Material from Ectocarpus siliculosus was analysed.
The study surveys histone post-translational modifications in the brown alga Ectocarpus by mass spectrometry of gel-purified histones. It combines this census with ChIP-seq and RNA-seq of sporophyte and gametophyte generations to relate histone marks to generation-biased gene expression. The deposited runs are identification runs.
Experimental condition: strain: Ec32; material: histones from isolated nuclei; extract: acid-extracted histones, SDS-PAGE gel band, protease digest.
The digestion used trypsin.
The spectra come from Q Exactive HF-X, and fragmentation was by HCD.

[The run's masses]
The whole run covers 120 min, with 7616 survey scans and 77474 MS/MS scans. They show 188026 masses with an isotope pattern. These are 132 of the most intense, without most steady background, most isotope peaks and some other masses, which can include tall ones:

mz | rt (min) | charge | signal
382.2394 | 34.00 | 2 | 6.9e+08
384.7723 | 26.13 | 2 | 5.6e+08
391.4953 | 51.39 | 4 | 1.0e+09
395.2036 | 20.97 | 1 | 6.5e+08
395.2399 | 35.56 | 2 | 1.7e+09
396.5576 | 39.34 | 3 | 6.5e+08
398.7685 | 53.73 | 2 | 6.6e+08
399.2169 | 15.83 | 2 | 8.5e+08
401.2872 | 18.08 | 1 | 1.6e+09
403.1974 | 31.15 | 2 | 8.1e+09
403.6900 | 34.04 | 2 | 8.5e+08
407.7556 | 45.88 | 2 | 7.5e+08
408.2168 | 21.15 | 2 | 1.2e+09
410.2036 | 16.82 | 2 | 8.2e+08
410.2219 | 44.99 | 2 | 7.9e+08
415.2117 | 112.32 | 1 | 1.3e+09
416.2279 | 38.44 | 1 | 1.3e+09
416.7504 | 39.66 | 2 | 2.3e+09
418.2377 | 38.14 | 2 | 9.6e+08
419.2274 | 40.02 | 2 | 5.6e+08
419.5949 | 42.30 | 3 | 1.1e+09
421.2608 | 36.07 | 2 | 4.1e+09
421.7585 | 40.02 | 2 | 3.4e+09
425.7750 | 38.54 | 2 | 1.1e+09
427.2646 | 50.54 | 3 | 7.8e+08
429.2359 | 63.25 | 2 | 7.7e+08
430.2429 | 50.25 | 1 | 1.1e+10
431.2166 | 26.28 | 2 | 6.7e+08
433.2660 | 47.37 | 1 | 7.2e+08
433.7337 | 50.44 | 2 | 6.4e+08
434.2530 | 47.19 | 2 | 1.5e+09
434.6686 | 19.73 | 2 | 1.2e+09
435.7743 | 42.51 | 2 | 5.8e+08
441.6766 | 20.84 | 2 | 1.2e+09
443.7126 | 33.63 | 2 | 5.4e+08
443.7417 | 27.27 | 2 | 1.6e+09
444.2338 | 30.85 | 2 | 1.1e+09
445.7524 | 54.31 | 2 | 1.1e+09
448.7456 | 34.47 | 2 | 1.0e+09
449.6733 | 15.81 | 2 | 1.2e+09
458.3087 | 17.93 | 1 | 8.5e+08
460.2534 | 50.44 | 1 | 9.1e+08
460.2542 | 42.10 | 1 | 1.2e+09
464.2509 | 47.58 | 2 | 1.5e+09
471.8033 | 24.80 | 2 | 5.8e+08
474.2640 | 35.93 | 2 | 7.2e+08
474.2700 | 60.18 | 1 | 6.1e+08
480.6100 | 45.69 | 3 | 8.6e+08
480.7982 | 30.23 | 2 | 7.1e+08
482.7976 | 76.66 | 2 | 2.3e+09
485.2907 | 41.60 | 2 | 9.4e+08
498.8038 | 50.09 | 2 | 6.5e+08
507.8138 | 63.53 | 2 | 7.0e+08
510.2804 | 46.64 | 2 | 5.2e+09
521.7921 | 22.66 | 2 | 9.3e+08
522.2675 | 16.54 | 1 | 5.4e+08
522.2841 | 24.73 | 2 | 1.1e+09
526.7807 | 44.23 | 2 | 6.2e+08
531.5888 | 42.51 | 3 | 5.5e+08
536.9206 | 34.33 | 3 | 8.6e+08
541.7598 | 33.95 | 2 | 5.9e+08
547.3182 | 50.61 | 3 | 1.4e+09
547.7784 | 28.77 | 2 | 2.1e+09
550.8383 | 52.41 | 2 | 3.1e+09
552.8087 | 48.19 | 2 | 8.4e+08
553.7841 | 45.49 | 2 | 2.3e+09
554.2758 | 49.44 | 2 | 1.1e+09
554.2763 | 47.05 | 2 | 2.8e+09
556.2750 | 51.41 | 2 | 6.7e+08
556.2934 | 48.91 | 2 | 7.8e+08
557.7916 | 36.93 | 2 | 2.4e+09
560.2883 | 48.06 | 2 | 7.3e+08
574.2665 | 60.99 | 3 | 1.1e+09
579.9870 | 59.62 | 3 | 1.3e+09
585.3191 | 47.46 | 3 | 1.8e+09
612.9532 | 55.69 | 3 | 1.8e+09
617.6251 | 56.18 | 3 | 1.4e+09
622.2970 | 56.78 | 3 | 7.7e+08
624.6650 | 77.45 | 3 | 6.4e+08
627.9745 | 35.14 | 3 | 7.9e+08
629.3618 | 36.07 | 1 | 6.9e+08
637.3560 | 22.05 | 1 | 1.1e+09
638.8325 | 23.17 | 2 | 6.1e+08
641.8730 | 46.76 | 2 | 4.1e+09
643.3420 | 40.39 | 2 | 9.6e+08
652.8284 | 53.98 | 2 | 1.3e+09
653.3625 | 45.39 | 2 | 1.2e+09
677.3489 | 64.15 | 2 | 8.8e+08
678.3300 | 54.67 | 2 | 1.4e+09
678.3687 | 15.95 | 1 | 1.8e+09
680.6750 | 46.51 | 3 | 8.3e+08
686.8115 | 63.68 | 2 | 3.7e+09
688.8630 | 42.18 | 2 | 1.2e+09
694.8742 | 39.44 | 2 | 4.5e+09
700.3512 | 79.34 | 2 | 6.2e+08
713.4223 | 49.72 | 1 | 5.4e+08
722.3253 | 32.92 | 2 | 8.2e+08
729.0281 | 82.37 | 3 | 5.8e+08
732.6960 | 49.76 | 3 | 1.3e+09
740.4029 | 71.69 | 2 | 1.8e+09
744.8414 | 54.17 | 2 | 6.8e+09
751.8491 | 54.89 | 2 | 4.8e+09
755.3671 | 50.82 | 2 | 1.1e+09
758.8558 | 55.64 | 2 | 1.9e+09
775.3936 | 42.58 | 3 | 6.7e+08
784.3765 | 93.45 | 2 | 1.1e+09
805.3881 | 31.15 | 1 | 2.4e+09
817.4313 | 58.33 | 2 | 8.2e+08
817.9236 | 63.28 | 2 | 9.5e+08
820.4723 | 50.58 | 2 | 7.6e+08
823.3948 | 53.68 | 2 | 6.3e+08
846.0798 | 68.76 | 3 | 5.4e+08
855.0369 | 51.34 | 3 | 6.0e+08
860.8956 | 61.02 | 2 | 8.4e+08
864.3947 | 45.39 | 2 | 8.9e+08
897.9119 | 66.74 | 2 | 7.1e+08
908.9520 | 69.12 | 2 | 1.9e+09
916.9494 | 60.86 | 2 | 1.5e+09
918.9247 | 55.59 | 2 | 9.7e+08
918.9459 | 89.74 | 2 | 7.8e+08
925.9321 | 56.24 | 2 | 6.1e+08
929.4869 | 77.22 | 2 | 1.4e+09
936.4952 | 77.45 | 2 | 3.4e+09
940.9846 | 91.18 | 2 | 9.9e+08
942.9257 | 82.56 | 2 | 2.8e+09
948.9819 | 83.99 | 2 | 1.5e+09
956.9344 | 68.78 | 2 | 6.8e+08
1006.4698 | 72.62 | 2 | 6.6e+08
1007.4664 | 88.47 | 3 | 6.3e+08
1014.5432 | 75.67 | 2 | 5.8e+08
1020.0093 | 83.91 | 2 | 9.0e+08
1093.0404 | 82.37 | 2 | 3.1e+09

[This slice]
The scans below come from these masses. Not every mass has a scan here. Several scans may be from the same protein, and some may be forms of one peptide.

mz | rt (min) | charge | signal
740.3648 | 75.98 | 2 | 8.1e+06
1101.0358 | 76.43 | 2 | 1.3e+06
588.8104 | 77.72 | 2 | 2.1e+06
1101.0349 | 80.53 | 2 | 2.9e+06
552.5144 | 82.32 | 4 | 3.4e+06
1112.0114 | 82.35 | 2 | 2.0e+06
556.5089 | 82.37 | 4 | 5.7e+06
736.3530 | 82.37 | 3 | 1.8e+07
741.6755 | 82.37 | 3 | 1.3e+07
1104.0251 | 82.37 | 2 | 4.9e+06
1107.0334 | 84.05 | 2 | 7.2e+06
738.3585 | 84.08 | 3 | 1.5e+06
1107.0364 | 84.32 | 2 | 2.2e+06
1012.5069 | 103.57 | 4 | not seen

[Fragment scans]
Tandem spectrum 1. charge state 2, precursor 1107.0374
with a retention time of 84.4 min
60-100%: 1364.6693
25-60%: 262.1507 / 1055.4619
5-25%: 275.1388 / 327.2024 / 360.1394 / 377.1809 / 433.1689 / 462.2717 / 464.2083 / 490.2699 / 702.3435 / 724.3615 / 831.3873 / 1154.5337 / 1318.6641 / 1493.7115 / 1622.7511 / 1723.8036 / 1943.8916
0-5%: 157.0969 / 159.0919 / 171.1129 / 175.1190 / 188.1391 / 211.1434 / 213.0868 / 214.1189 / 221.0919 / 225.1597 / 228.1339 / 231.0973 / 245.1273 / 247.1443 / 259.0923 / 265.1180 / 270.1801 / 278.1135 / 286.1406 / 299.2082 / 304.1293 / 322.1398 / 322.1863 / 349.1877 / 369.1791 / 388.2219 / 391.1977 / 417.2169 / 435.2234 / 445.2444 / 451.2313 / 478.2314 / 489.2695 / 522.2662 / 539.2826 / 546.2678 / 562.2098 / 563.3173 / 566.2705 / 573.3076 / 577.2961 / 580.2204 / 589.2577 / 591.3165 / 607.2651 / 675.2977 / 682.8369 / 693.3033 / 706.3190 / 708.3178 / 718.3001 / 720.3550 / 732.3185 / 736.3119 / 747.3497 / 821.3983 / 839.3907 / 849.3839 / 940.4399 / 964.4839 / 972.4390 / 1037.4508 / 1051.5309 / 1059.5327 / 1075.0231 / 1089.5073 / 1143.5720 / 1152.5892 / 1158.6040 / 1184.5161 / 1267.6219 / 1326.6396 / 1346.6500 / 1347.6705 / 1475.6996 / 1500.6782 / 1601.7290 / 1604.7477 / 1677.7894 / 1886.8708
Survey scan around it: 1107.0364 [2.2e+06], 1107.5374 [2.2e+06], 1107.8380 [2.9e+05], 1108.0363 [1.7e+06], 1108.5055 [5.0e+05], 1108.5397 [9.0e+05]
Candidates:
* GVIGYTEEPLVS[Formyl]TDFISDSR [90%]
Source protein: Glyceraldehyde-3-phosphate dehydrogenase (GAP, D7FSU9)
Annotation: {"157.0969": "b2", "171.1129": "int IG", "175.1190": "y1", "211.1434": "int PL", "213.0868": "int TE-H2O", "221.0919": "int GY", "231.0973": "int TE", "245.1273": "y2-NH3", "259.0923": "int EE", "262.1507": "y2", "265.1180": "int YT", "270.1801": "b3", "299.2082": "a4", "304.1293": "int GYT-H2O", "322.1398": "int GYT", "327.2024": "b4", "360.1394": "int TEE", "377.1809": "y3", "435.2234": "int IGYT", "462.2717": "a5", "464.2083": "y4", "490.2699": "b5", "563.3173": "a6", "573.3076": "b6-H2O", "577.2961": "y5", "591.3165": "b6", "682.8369": "y12²⁺", "702.3435": "b7-H2O", "720.3550": "b7", "724.3615": "y6", "747.3497": "y13²⁺", "831.3873": "b8-H2O", "839.3907": "y7", "940.4399": "y8", "972.4390": "y17²⁺", "1037.4508": "y9-H2O", "1055.4619": "y9", "1059.5327": "b10", "1154.5337": "y10", "1158.6040": "b11", "1267.6219": "y11", "1346.6500": "y12-H2O", "1364.6693": "y12", "1475.6996": "y13-H2O", "1493.7115": "y13", "1604.7477": "y14-H2O", "1622.7511": "y14", "1723.8036": "y15", "1886.8708": "y16", "1943.8916": "y17"}

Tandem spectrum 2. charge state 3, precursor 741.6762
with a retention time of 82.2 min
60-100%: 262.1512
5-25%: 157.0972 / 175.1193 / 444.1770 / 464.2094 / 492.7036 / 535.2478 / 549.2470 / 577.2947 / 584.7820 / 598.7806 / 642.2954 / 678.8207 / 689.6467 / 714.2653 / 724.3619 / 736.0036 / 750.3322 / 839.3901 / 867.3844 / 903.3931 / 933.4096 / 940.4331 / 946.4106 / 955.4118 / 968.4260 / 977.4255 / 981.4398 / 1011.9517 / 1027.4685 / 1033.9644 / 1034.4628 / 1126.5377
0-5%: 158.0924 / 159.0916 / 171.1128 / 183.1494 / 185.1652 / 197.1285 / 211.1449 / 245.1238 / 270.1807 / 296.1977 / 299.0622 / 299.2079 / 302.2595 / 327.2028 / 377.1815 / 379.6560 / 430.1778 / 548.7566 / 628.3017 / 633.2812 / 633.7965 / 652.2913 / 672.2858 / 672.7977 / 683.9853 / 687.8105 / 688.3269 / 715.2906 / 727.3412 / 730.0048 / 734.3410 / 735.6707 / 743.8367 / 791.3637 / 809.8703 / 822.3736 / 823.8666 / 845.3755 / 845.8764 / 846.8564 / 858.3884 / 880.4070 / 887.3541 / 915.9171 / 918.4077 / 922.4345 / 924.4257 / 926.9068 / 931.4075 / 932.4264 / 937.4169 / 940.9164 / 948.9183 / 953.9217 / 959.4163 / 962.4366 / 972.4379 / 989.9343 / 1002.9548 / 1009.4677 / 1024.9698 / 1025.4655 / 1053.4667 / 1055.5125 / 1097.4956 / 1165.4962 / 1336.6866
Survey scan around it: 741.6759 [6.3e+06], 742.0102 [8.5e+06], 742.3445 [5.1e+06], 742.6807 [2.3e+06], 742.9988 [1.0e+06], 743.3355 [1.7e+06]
Relative to scan 1, the neutral mass is about 9.95 Da heavier. Shared peaks include scan 1's y1, y2, y3, y4, y5, y6, y7 and y8. Moved by the same mass, divided by the ion's charge: scan 1's y17²⁺ to 977.4255.
Candidates:
* GVIGYTEEPLVSTDFISDSR with a calcium ion in place of two protons (+37.947 Da) (unlocalised) [90%]
Source protein: Glyceraldehyde-3-phosphate dehydrogenase (GAP, D7FSU9)
Annotation: {"157.0972": "b2", "158.0924": "y1-NH3", "171.1128": "int IG", "175.1193": "y1", "183.1494": "int PL-CO", "211.1449": "int PL", "245.1238": "y2-NH3", "262.1512": "y2", "270.1807": "b3", "299.2079": "a4", "327.2028": "b4", "377.1815": "y3", "464.2094": "y4", "577.2947": "y5", "689.6467": "y18³⁺", "724.3619": "y6", "735.6707": "p-H2O³⁺", "736.0036": "p-NH3³⁺", "839.3901": "y7", "867.3844": "y15²⁺", "887.3541": "b8", "922.4345": "y8-H2O", "940.4331": "y8", "948.9183": "y16²⁺", "968.4260": "y17-H2O²⁺", "977.4255": "y17²⁺", "1009.4677": "y9-H2O", "1024.9698": "y18-H2O²⁺", "1025.4655": "y18-H2O²⁺+i", "1027.4685": "y9", "1033.9644": "y18²⁺", "1034.4628": "y18²⁺+i", "1097.4956": "b10", "1126.5377": "y10", "1336.6866": "y12"}

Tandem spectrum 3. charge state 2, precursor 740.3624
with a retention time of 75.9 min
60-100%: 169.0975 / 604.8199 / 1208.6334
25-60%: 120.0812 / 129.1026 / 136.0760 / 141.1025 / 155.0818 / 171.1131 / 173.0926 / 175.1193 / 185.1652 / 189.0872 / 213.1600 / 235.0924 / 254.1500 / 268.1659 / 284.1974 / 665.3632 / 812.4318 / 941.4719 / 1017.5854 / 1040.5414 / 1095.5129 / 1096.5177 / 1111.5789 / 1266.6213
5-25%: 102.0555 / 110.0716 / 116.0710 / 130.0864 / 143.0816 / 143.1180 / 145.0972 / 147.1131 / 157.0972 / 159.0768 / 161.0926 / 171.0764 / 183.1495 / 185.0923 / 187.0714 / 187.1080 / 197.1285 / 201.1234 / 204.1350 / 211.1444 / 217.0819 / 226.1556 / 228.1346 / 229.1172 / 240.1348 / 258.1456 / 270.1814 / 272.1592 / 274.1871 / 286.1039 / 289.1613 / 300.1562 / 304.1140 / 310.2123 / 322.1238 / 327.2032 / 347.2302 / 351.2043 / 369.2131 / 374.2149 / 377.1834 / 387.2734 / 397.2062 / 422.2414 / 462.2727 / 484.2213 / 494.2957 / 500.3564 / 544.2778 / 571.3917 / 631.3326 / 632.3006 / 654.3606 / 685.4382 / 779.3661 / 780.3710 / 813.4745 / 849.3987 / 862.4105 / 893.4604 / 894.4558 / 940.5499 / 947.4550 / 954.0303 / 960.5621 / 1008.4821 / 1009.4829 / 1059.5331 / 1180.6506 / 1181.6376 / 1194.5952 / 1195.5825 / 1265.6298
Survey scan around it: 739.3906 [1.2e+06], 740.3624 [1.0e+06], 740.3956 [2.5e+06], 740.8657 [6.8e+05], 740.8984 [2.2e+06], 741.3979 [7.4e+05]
Compared with scan 1, this peptide measures about 733.35 Da lighter. The peaks in common include scan 1's b2, b3, b4 and b10. Shifted by that mass: that scan's y12 to 631.3326 (y6 here).
Candidates:
* GVIGYTEEPLVSTD [70%]
* something else [30%]
Source protein: Glyceraldehyde-3-phosphate dehydrogenase (GAP, D7FSU9), if the peptide is right
Annotation: {"102.0555": "E immonium", "129.1026": "a2", "136.0760": "Y immonium", "157.0972": "b2", "217.0819": "y2-H2O", "235.0924": "y2", "270.1814": "b3", "304.1140": "y3-H2O", "322.1238": "y3", "327.2032": "b4", "631.3326": "y6", "849.3987": "b8", "1059.5331": "b10"}

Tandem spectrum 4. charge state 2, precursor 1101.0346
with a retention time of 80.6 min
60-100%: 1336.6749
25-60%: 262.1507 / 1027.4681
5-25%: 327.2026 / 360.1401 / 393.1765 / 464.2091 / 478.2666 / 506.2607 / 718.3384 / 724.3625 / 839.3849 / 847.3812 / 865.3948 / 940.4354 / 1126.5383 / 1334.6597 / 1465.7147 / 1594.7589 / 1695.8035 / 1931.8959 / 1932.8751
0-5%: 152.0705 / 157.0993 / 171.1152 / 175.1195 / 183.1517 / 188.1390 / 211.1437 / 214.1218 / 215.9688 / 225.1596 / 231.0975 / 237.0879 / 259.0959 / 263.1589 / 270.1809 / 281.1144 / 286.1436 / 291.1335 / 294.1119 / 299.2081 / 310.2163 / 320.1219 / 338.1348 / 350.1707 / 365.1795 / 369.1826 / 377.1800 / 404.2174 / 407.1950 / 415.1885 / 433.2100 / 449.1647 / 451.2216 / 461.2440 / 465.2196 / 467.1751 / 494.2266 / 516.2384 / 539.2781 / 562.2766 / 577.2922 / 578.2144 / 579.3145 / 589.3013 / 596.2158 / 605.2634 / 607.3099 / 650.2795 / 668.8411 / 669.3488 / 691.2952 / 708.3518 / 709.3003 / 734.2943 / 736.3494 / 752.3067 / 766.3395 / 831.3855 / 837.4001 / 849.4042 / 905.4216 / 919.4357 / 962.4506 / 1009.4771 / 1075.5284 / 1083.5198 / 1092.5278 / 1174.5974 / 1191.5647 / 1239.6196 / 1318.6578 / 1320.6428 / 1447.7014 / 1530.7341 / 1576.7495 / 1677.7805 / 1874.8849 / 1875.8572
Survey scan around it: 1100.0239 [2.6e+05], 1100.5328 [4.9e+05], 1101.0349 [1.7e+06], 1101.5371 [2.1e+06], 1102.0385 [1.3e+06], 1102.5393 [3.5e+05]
Candidates: no peptide assigned

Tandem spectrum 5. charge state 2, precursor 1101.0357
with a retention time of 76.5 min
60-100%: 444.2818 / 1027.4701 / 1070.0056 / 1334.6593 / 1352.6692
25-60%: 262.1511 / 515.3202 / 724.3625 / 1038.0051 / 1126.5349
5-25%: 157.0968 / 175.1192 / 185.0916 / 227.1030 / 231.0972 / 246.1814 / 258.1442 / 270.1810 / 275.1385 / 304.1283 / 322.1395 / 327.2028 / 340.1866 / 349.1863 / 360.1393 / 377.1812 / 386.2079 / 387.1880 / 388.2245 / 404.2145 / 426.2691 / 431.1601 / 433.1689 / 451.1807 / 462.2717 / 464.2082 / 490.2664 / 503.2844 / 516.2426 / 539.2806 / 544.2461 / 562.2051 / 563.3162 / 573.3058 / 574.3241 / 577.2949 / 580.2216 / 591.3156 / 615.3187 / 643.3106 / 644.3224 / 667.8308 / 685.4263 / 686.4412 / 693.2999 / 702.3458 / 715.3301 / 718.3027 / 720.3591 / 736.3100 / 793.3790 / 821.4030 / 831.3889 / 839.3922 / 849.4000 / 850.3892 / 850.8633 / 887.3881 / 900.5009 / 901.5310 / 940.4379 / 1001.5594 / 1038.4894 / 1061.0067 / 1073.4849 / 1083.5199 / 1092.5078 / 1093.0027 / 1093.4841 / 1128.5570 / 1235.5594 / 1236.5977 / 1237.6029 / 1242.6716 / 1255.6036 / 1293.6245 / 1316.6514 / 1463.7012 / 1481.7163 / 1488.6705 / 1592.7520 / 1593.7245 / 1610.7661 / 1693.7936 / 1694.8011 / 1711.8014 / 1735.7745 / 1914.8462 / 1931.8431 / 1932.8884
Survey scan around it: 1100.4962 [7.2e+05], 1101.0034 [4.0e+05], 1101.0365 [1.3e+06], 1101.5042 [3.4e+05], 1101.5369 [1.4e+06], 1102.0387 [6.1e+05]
Relative to scan 1, the neutral mass is about 12.00 Da lighter. The peaks in common include scan 1's y1, y2, y3, y4, y5, y6, y7 and y8. Shifted by that mass: that scan's y12 to 1352.6692, y13 to 1481.7163, y14 to 1610.7661, y15 to 1711.8014.
Candidates:
* GVIGYTEEP[Oxidation]LVSTDFISDSR [70%]
* something else [30%]
Source protein: Glyceraldehyde-3-phosphate dehydrogenase (GAP, D7FSU9), if the peptide is right
Annotation: {"157.0968": "b2", "175.1192": "y1", "231.0972": "int TE", "262.1511": "y2", "270.1810": "b3", "304.1283": "int GYT-H2O", "322.1395": "int GYT", "327.2028": "b4", "360.1393": "int TEE", "377.1812": "y3", "451.1807": "int GYTE", "462.2717": "a5", "464.2082": "y4", "490.2664": "b5", "563.3162": "a6", "573.3058": "b6-H2O", "577.2949": "y5", "591.3156": "b6", "667.8308": "y12-H2O²⁺", "702.3458": "b7-H2O", "720.3591": "b7", "724.3625": "y6", "821.4030": "a8", "831.3889": "b8-H2O", "839.3922": "y7", "849.4000": "b8", "940.4379": "y8", "1027.4701": "y9", "1126.5349": "y10", "1334.6593": "y12-H2O", "1352.6692": "y12", "1463.7012": "y13-H2O", "1481.7163": "y13", "1592.7520": "y14-H2O", "1593.7245": "y14-NH3", "1610.7661": "y14", "1693.7936": "y15-H2O", "1694.8011": "y15-H2O+i", "1711.8014": "y15", "1914.8462": "y17-NH3"}

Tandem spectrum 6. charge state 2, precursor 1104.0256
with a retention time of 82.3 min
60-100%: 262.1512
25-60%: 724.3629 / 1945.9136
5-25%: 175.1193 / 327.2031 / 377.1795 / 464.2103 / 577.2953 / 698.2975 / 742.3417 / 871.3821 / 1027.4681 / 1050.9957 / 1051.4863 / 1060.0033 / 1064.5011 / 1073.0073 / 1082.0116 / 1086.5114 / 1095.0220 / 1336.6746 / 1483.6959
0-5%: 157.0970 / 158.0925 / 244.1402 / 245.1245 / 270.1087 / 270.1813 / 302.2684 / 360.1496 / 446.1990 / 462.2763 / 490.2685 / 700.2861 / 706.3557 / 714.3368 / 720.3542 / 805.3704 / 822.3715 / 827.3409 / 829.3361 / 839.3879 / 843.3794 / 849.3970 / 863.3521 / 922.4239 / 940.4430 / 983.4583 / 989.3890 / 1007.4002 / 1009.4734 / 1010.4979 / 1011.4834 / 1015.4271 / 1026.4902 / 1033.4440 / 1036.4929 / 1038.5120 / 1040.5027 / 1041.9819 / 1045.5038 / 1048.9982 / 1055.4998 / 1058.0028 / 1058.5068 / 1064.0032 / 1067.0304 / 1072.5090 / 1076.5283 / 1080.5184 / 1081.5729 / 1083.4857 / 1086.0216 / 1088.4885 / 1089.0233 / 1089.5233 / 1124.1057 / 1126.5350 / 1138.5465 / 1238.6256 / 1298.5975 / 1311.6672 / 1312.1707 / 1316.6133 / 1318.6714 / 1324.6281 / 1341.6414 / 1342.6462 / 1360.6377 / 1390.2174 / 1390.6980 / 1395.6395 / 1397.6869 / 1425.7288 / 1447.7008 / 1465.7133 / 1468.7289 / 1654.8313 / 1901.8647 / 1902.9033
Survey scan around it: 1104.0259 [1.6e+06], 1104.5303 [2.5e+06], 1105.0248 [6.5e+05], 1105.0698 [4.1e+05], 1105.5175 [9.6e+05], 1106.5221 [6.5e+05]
Against scan 1, this peptide measures about 6.02 Da lighter. Recurring here: scan 1's y1, y2, y3, y4, y5, y6, y7 and y8.
Candidates:
* GVIGYTEEPLVSTDFISDSR, carrying a sodium ion in place of a proton (+21.982 Da) at an undetermined site [90%]
Source protein: Glyceraldehyde-3-phosphate dehydrogenase (GAP, D7FSU9)
Annotation: {"157.0970": "b2", "158.0925": "y1-NH3", "175.1193": "y1", "244.1402": "y2-H2O", "245.1245": "y2-NH3", "262.1512": "y2", "270.1813": "b3", "327.2031": "b4", "360.1496": "y3-NH3", "377.1795": "y3", "446.1990": "y4-H2O", "464.2103": "y4", "490.2685": "b5", "577.2953": "y5", "706.3557": "y6-H2O", "724.3629": "y6", "742.3417": "b7", "822.3715": "y7-NH3", "839.3879": "y7", "871.3821": "b8", "922.4239": "y8-H2O", "940.4430": "y8", "1027.4681": "y9", "1095.0220": "p-H2O²⁺", "1126.5350": "y10", "1318.6714": "y12-H2O", "1336.6746": "y12", "1447.7008": "y13-H2O", "1465.7133": "y13", "1483.6959": "b14", "1945.9136": "b18"}

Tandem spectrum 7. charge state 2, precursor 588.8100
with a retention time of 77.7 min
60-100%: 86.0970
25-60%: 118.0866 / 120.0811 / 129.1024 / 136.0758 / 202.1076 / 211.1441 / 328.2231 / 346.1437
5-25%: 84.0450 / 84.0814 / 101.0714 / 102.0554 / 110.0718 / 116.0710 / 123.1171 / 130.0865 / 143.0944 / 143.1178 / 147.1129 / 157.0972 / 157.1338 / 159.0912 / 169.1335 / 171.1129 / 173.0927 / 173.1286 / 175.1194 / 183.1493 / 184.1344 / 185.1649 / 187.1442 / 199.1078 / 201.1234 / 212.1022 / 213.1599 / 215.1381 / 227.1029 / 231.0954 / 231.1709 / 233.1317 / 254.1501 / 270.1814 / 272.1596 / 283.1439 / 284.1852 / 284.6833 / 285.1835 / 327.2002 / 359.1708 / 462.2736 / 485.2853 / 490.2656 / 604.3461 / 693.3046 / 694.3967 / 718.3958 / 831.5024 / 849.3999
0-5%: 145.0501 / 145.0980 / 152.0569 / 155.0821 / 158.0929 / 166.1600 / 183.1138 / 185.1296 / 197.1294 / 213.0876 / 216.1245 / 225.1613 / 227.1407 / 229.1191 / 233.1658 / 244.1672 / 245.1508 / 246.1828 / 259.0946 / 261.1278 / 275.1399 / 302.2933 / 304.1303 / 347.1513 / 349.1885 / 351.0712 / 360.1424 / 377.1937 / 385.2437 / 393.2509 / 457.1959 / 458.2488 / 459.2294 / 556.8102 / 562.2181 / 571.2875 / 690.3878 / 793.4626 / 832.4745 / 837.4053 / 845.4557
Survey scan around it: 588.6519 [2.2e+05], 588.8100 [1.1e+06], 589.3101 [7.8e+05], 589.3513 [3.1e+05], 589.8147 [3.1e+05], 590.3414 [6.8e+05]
Against scan 6, the neutral mass is about 1030.43 Da lighter. Shared peaks include scan 6's b2, b3, b4 and b5.
Candidates:
* GVIGYTEEPLV [99%]
Source protein: Glyceraldehyde-3-phosphate dehydrogenase (GAP, D7FSU9)
Annotation: {"84.0450": "E-H2O immonium", "86.0970": "L/I immonium", "102.0554": "E immonium", "118.0866": "y1", "129.1024": "a2", "136.0758": "Y immonium", "157.0972": "b2", "213.1599": "y2-H2O", "231.1709": "y2", "270.1814": "b3", "327.2002": "b4", "328.2231": "y3", "360.1424": "int TEE", "457.1959": "int TEEP", "462.2736": "a5", "490.2656": "b5", "849.3999": "b8"}

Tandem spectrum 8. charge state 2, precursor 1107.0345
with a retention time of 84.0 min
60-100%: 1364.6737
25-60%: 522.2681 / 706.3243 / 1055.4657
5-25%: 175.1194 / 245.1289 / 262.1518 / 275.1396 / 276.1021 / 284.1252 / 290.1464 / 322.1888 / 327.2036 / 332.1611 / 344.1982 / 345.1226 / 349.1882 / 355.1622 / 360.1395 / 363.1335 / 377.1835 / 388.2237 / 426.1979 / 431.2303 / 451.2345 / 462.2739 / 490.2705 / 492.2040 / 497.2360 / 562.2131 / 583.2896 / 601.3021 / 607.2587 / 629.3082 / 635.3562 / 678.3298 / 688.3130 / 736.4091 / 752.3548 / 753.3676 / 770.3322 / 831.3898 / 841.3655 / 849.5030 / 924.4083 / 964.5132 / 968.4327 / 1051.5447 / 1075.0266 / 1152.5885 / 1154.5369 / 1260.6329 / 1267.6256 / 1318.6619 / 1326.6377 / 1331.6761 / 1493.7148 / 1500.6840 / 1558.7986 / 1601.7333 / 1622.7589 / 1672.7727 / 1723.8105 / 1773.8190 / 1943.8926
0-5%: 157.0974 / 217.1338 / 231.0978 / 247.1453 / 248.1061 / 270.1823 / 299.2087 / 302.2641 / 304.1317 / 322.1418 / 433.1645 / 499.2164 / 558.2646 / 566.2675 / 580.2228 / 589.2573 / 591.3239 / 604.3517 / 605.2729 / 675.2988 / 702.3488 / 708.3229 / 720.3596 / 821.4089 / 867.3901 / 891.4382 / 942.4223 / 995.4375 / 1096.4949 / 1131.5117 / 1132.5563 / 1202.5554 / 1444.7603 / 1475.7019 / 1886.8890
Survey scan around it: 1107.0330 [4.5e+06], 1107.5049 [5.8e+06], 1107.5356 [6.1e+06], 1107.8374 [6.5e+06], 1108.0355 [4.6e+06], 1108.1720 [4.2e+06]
The same precursor as scan 1 and at about the same time. A modification may sit on another residue here, which would move the fragments between the two sites. Shared peaks include scan 1's y10, y11, y12, y13, y14, y15, y16 and y17.
Candidates:
* GVIGYTEEPLVSTDFIS[Formyl]DSR [90%]
Source protein: Glyceraldehyde-3-phosphate dehydrogenase (GAP, D7FSU9)
Annotation: {"157.0974": "b2", "175.1194": "y1", "245.1289": "y2-NH3", "262.1518": "y2", "270.1823": "b3", "299.2087": "a4", "304.1317": "int GYT-H2O", "322.1418": "int GYT", "327.2036": "b4", "360.1395": "int TEE", "377.1835": "y3", "462.2739": "a5", "490.2705": "b5", "492.2040": "y4", "702.3488": "b7-H2O", "720.3596": "b7", "752.3548": "y6", "831.3898": "b8-H2O", "867.3901": "y7", "968.4327": "y8", "1055.4657": "y9", "1154.5369": "y10", "1267.6256": "y11", "1364.6737": "y12", "1475.7019": "y13-H2O", "1493.7148": "y13", "1622.7589": "y14", "1723.8105": "y15", "1886.8890": "y16", "1943.8926": "y17"}

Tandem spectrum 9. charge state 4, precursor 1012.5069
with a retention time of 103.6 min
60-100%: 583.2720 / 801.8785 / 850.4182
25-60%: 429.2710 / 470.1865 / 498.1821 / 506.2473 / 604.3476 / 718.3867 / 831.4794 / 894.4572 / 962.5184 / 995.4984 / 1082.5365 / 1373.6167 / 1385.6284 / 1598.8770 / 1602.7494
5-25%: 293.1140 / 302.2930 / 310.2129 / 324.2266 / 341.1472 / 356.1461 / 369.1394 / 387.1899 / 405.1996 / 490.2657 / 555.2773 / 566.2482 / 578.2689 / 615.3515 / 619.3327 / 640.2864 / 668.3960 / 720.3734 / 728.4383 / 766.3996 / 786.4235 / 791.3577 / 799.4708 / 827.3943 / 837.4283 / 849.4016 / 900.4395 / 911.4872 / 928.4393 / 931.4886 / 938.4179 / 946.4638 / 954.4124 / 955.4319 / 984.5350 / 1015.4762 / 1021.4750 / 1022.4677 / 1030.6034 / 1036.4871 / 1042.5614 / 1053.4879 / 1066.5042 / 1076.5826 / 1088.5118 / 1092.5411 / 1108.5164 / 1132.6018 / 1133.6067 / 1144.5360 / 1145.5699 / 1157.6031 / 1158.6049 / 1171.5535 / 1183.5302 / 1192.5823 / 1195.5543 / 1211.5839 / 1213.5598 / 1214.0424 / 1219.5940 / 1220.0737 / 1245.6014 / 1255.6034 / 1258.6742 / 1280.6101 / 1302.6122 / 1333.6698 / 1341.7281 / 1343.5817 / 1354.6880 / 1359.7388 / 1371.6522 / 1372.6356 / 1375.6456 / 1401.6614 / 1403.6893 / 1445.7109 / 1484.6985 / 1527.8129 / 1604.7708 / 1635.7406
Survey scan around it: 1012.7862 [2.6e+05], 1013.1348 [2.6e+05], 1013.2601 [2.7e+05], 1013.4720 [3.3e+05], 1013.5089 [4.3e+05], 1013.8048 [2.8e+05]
Candidates:
* GVIGYTEEPLVSTDFISDSRSSIFDAGAGIMLNPNFVK [60%]
* something else [40%]
Source protein: Glyceraldehyde-3-phosphate dehydrogenase (GAP, D7FSU9), if the peptide is right
Annotation: {"490.2657": "b5", "604.3476": "y5", "718.3867": "y6", "831.4794": "y7", "849.4016": "b8", "928.4393": "b9-H2O", "946.4638": "b9", "962.5184": "y8", "1132.6018": "y10", "1133.6067": "y10+i", "1158.6049": "b11", "1211.5839": "y23-NH3²⁺"}

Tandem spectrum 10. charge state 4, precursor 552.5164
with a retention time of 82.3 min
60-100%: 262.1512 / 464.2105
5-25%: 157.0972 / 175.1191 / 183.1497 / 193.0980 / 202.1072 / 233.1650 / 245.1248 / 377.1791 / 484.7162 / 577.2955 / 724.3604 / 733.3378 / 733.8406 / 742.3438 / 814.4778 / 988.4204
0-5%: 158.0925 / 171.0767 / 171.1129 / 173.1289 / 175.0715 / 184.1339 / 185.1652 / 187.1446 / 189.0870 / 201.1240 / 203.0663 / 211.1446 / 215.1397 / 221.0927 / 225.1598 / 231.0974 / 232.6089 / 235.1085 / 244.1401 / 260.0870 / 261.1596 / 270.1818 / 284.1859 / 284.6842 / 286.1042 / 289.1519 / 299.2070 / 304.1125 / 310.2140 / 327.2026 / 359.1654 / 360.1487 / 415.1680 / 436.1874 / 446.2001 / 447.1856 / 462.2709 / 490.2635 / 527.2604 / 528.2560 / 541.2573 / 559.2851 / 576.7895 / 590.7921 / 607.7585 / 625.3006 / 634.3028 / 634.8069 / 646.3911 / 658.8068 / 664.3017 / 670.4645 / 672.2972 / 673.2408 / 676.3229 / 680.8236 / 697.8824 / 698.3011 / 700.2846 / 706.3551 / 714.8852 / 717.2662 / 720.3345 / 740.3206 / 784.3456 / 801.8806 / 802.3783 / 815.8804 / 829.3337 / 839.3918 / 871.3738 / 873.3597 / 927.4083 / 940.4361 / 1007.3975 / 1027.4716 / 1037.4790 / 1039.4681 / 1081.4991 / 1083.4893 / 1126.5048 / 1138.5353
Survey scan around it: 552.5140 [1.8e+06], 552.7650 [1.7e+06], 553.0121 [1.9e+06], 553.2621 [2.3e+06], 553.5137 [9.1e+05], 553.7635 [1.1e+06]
The same neutral mass as scan 6, at another charge and at about the same time. Shared peaks include that scan's y2, y3, y4, y5, y6, y7, y8 and y9.
Candidates:
* GVIGYTEEPLVSTDFISDSR + a sodium ion in place of a proton (+21.982 Da) (site open) [90%]
Source protein: Glyceraldehyde-3-phosphate dehydrogenase (GAP, D7FSU9)
Annotation: {"157.0972": "b2", "158.0925": "y1-NH3", "171.0767": "int ST-H2O", "171.1129": "int IG", "173.1289": "int IS-CO", "175.0715": "int SD-CO", "175.1191": "y1", "183.1497": "int PL-CO", "189.0870": "int ST", "193.0980": "int GY-CO", "201.1240": "int IS", "203.0663": "int SD", "211.1446": "int PL", "221.0927": "int GY", "232.6089": "y4²⁺", "233.1650": "int FI-CO", "244.1401": "y2-H2O", "245.1248": "y2-NH3", "261.1596": "int FI", "262.1512": "y2", "270.1818": "b3", "286.1042": "int STD-H2O", "289.1519": "y5²⁺", "299.2070": "a4", "304.1125": "int STD", "310.2140": "int PLV", "327.2026": "b4", "359.1654": "y3-H2O", "360.1487": "y3-NH3", "377.1791": "y3", "446.2001": "y4-H2O", "447.1856": "y4-NH3", "462.2709": "a5", "464.2105": "y4", "490.2635": "b5", "559.2851": "y5-H2O", "577.2955": "y5", "706.3551": "y6-H2O", "724.3604": "y6", "742.3438": "b7", "839.3918": "y7", "871.3738": "b8", "940.4361": "y8", "1027.4716": "y9"}

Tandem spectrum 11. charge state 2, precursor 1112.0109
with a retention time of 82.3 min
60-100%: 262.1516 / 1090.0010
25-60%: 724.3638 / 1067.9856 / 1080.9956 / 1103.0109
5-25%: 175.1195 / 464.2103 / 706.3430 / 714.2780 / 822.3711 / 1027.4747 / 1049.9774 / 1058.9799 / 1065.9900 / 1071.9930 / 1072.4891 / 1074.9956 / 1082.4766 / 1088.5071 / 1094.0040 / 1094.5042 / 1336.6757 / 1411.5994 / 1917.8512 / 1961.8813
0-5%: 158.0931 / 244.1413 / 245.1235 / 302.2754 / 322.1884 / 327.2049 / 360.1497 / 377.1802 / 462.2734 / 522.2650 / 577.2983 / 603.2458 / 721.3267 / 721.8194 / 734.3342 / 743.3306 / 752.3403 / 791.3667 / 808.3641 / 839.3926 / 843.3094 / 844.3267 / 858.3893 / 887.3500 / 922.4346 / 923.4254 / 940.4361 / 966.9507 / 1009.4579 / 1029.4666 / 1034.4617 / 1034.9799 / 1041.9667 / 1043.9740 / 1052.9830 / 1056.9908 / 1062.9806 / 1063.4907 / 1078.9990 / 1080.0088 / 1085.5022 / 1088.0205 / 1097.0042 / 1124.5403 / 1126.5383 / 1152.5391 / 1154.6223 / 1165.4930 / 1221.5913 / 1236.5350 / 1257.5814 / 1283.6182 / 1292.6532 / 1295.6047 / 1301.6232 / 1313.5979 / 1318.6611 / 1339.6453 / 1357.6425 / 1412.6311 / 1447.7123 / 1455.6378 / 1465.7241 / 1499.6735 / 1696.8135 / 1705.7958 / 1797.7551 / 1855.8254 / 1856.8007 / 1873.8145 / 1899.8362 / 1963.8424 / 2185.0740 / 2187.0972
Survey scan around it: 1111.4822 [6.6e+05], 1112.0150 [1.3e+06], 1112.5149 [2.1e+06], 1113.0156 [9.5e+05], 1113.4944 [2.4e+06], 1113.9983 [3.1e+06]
The same neutral mass as scan 2, in a different charge state and at about the same time. Recurring here: that scan's y4, y5, y6, y7, y8, y9, y10 and y12.
Candidates:
* GVIGYTEEPLVSTDFISDSR with a calcium ion in place of two protons (+37.947 Da) (unlocalised) [90%]
Source protein: Glyceraldehyde-3-phosphate dehydrogenase (GAP, D7FSU9)
Annotation: {"158.0931": "y1-NH3", "175.1195": "y1", "244.1413": "y2-H2O", "245.1235": "y2-NH3", "262.1516": "y2", "327.2049": "b4", "360.1497": "y3-NH3", "377.1802": "y3", "464.2103": "y4", "577.2983": "y5", "724.3638": "y6", "822.3711": "y7-NH3", "839.3926": "y7", "858.3893": "y15-H2O²⁺", "887.3500": "b8", "922.4346": "y8-H2O", "923.4254": "y8-NH3", "940.4361": "y8", "1009.4579": "y9-H2O", "1027.4747": "y9", "1074.9956": "y19-NH3²⁺", "1103.0109": "p-H2O²⁺", "1126.5383": "y10", "1318.6611": "y12-H2O", "1336.6757": "y12", "1447.7123": "y13-H2O", "1465.7241": "y13", "1499.6735": "b14", "1961.8813": "b18"}

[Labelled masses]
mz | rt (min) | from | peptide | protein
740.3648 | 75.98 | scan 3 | GVIGYTEEPLVSTD (uncertain) | GAP, if the peptide is right
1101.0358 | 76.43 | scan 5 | GVIGYTEEP[Oxidation]LVSTDFISDSR (uncertain) | GAP, if the peptide is right
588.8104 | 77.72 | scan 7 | GVIGYTEEPLV | GAP
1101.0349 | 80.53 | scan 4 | not assigned | -
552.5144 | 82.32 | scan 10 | GVIGYTEEPLVSTDFISDSR and a sodium ion in place of a proton (+21.982 Da), position not fixed by the fragments | GAP
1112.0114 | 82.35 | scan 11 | GVIGYTEEPLVSTDFISDSR plus a calcium ion in place of two protons (+37.947 Da), site not determined | GAP
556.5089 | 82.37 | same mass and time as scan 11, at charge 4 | GVIGYTEEPLVSTDFISDSR plus a calcium ion in place of two protons (+37.947 Da), site not determined | GAP
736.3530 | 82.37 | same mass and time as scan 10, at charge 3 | GVIGYTEEPLVSTDFISDSR and a sodium ion in place of a proton (+21.982 Da), position not fixed by the fragments | GAP
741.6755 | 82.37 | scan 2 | GVIGYTEEPLVSTDFISDSR with a calcium ion in place of two protons (+37.947 Da); the site is not settled | GAP
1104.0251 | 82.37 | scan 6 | GVIGYTEEPLVSTDFISDSR with a sodium ion in place of a proton (+21.982 Da) (unlocalised) | GAP
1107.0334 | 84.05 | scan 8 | GVIGYTEEPLVSTDFIS[Formyl]DSR | GAP
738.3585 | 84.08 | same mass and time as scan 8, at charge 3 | GVIGYTEEPLVSTDFIS[Formyl]DSR | GAP
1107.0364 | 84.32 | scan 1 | GVIGYTEEPLVS[Formyl]TDFISDSR | GAP
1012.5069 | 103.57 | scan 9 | GVIGYTEEPLVSTDFISDSRSSIFDAGAGIMLNPNFVK (uncertain) | GAP, if the peptide is right

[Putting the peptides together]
- Scans 1, 2, 6, 7, 8, 10 and 11: 2 peptides of Glyceraldehyde-3-phosphate dehydrogenase (GAP, D7FSU9). These scans cover residues 315-334 of its 385 residues. Scans 3, 5 and 9 may belong here too.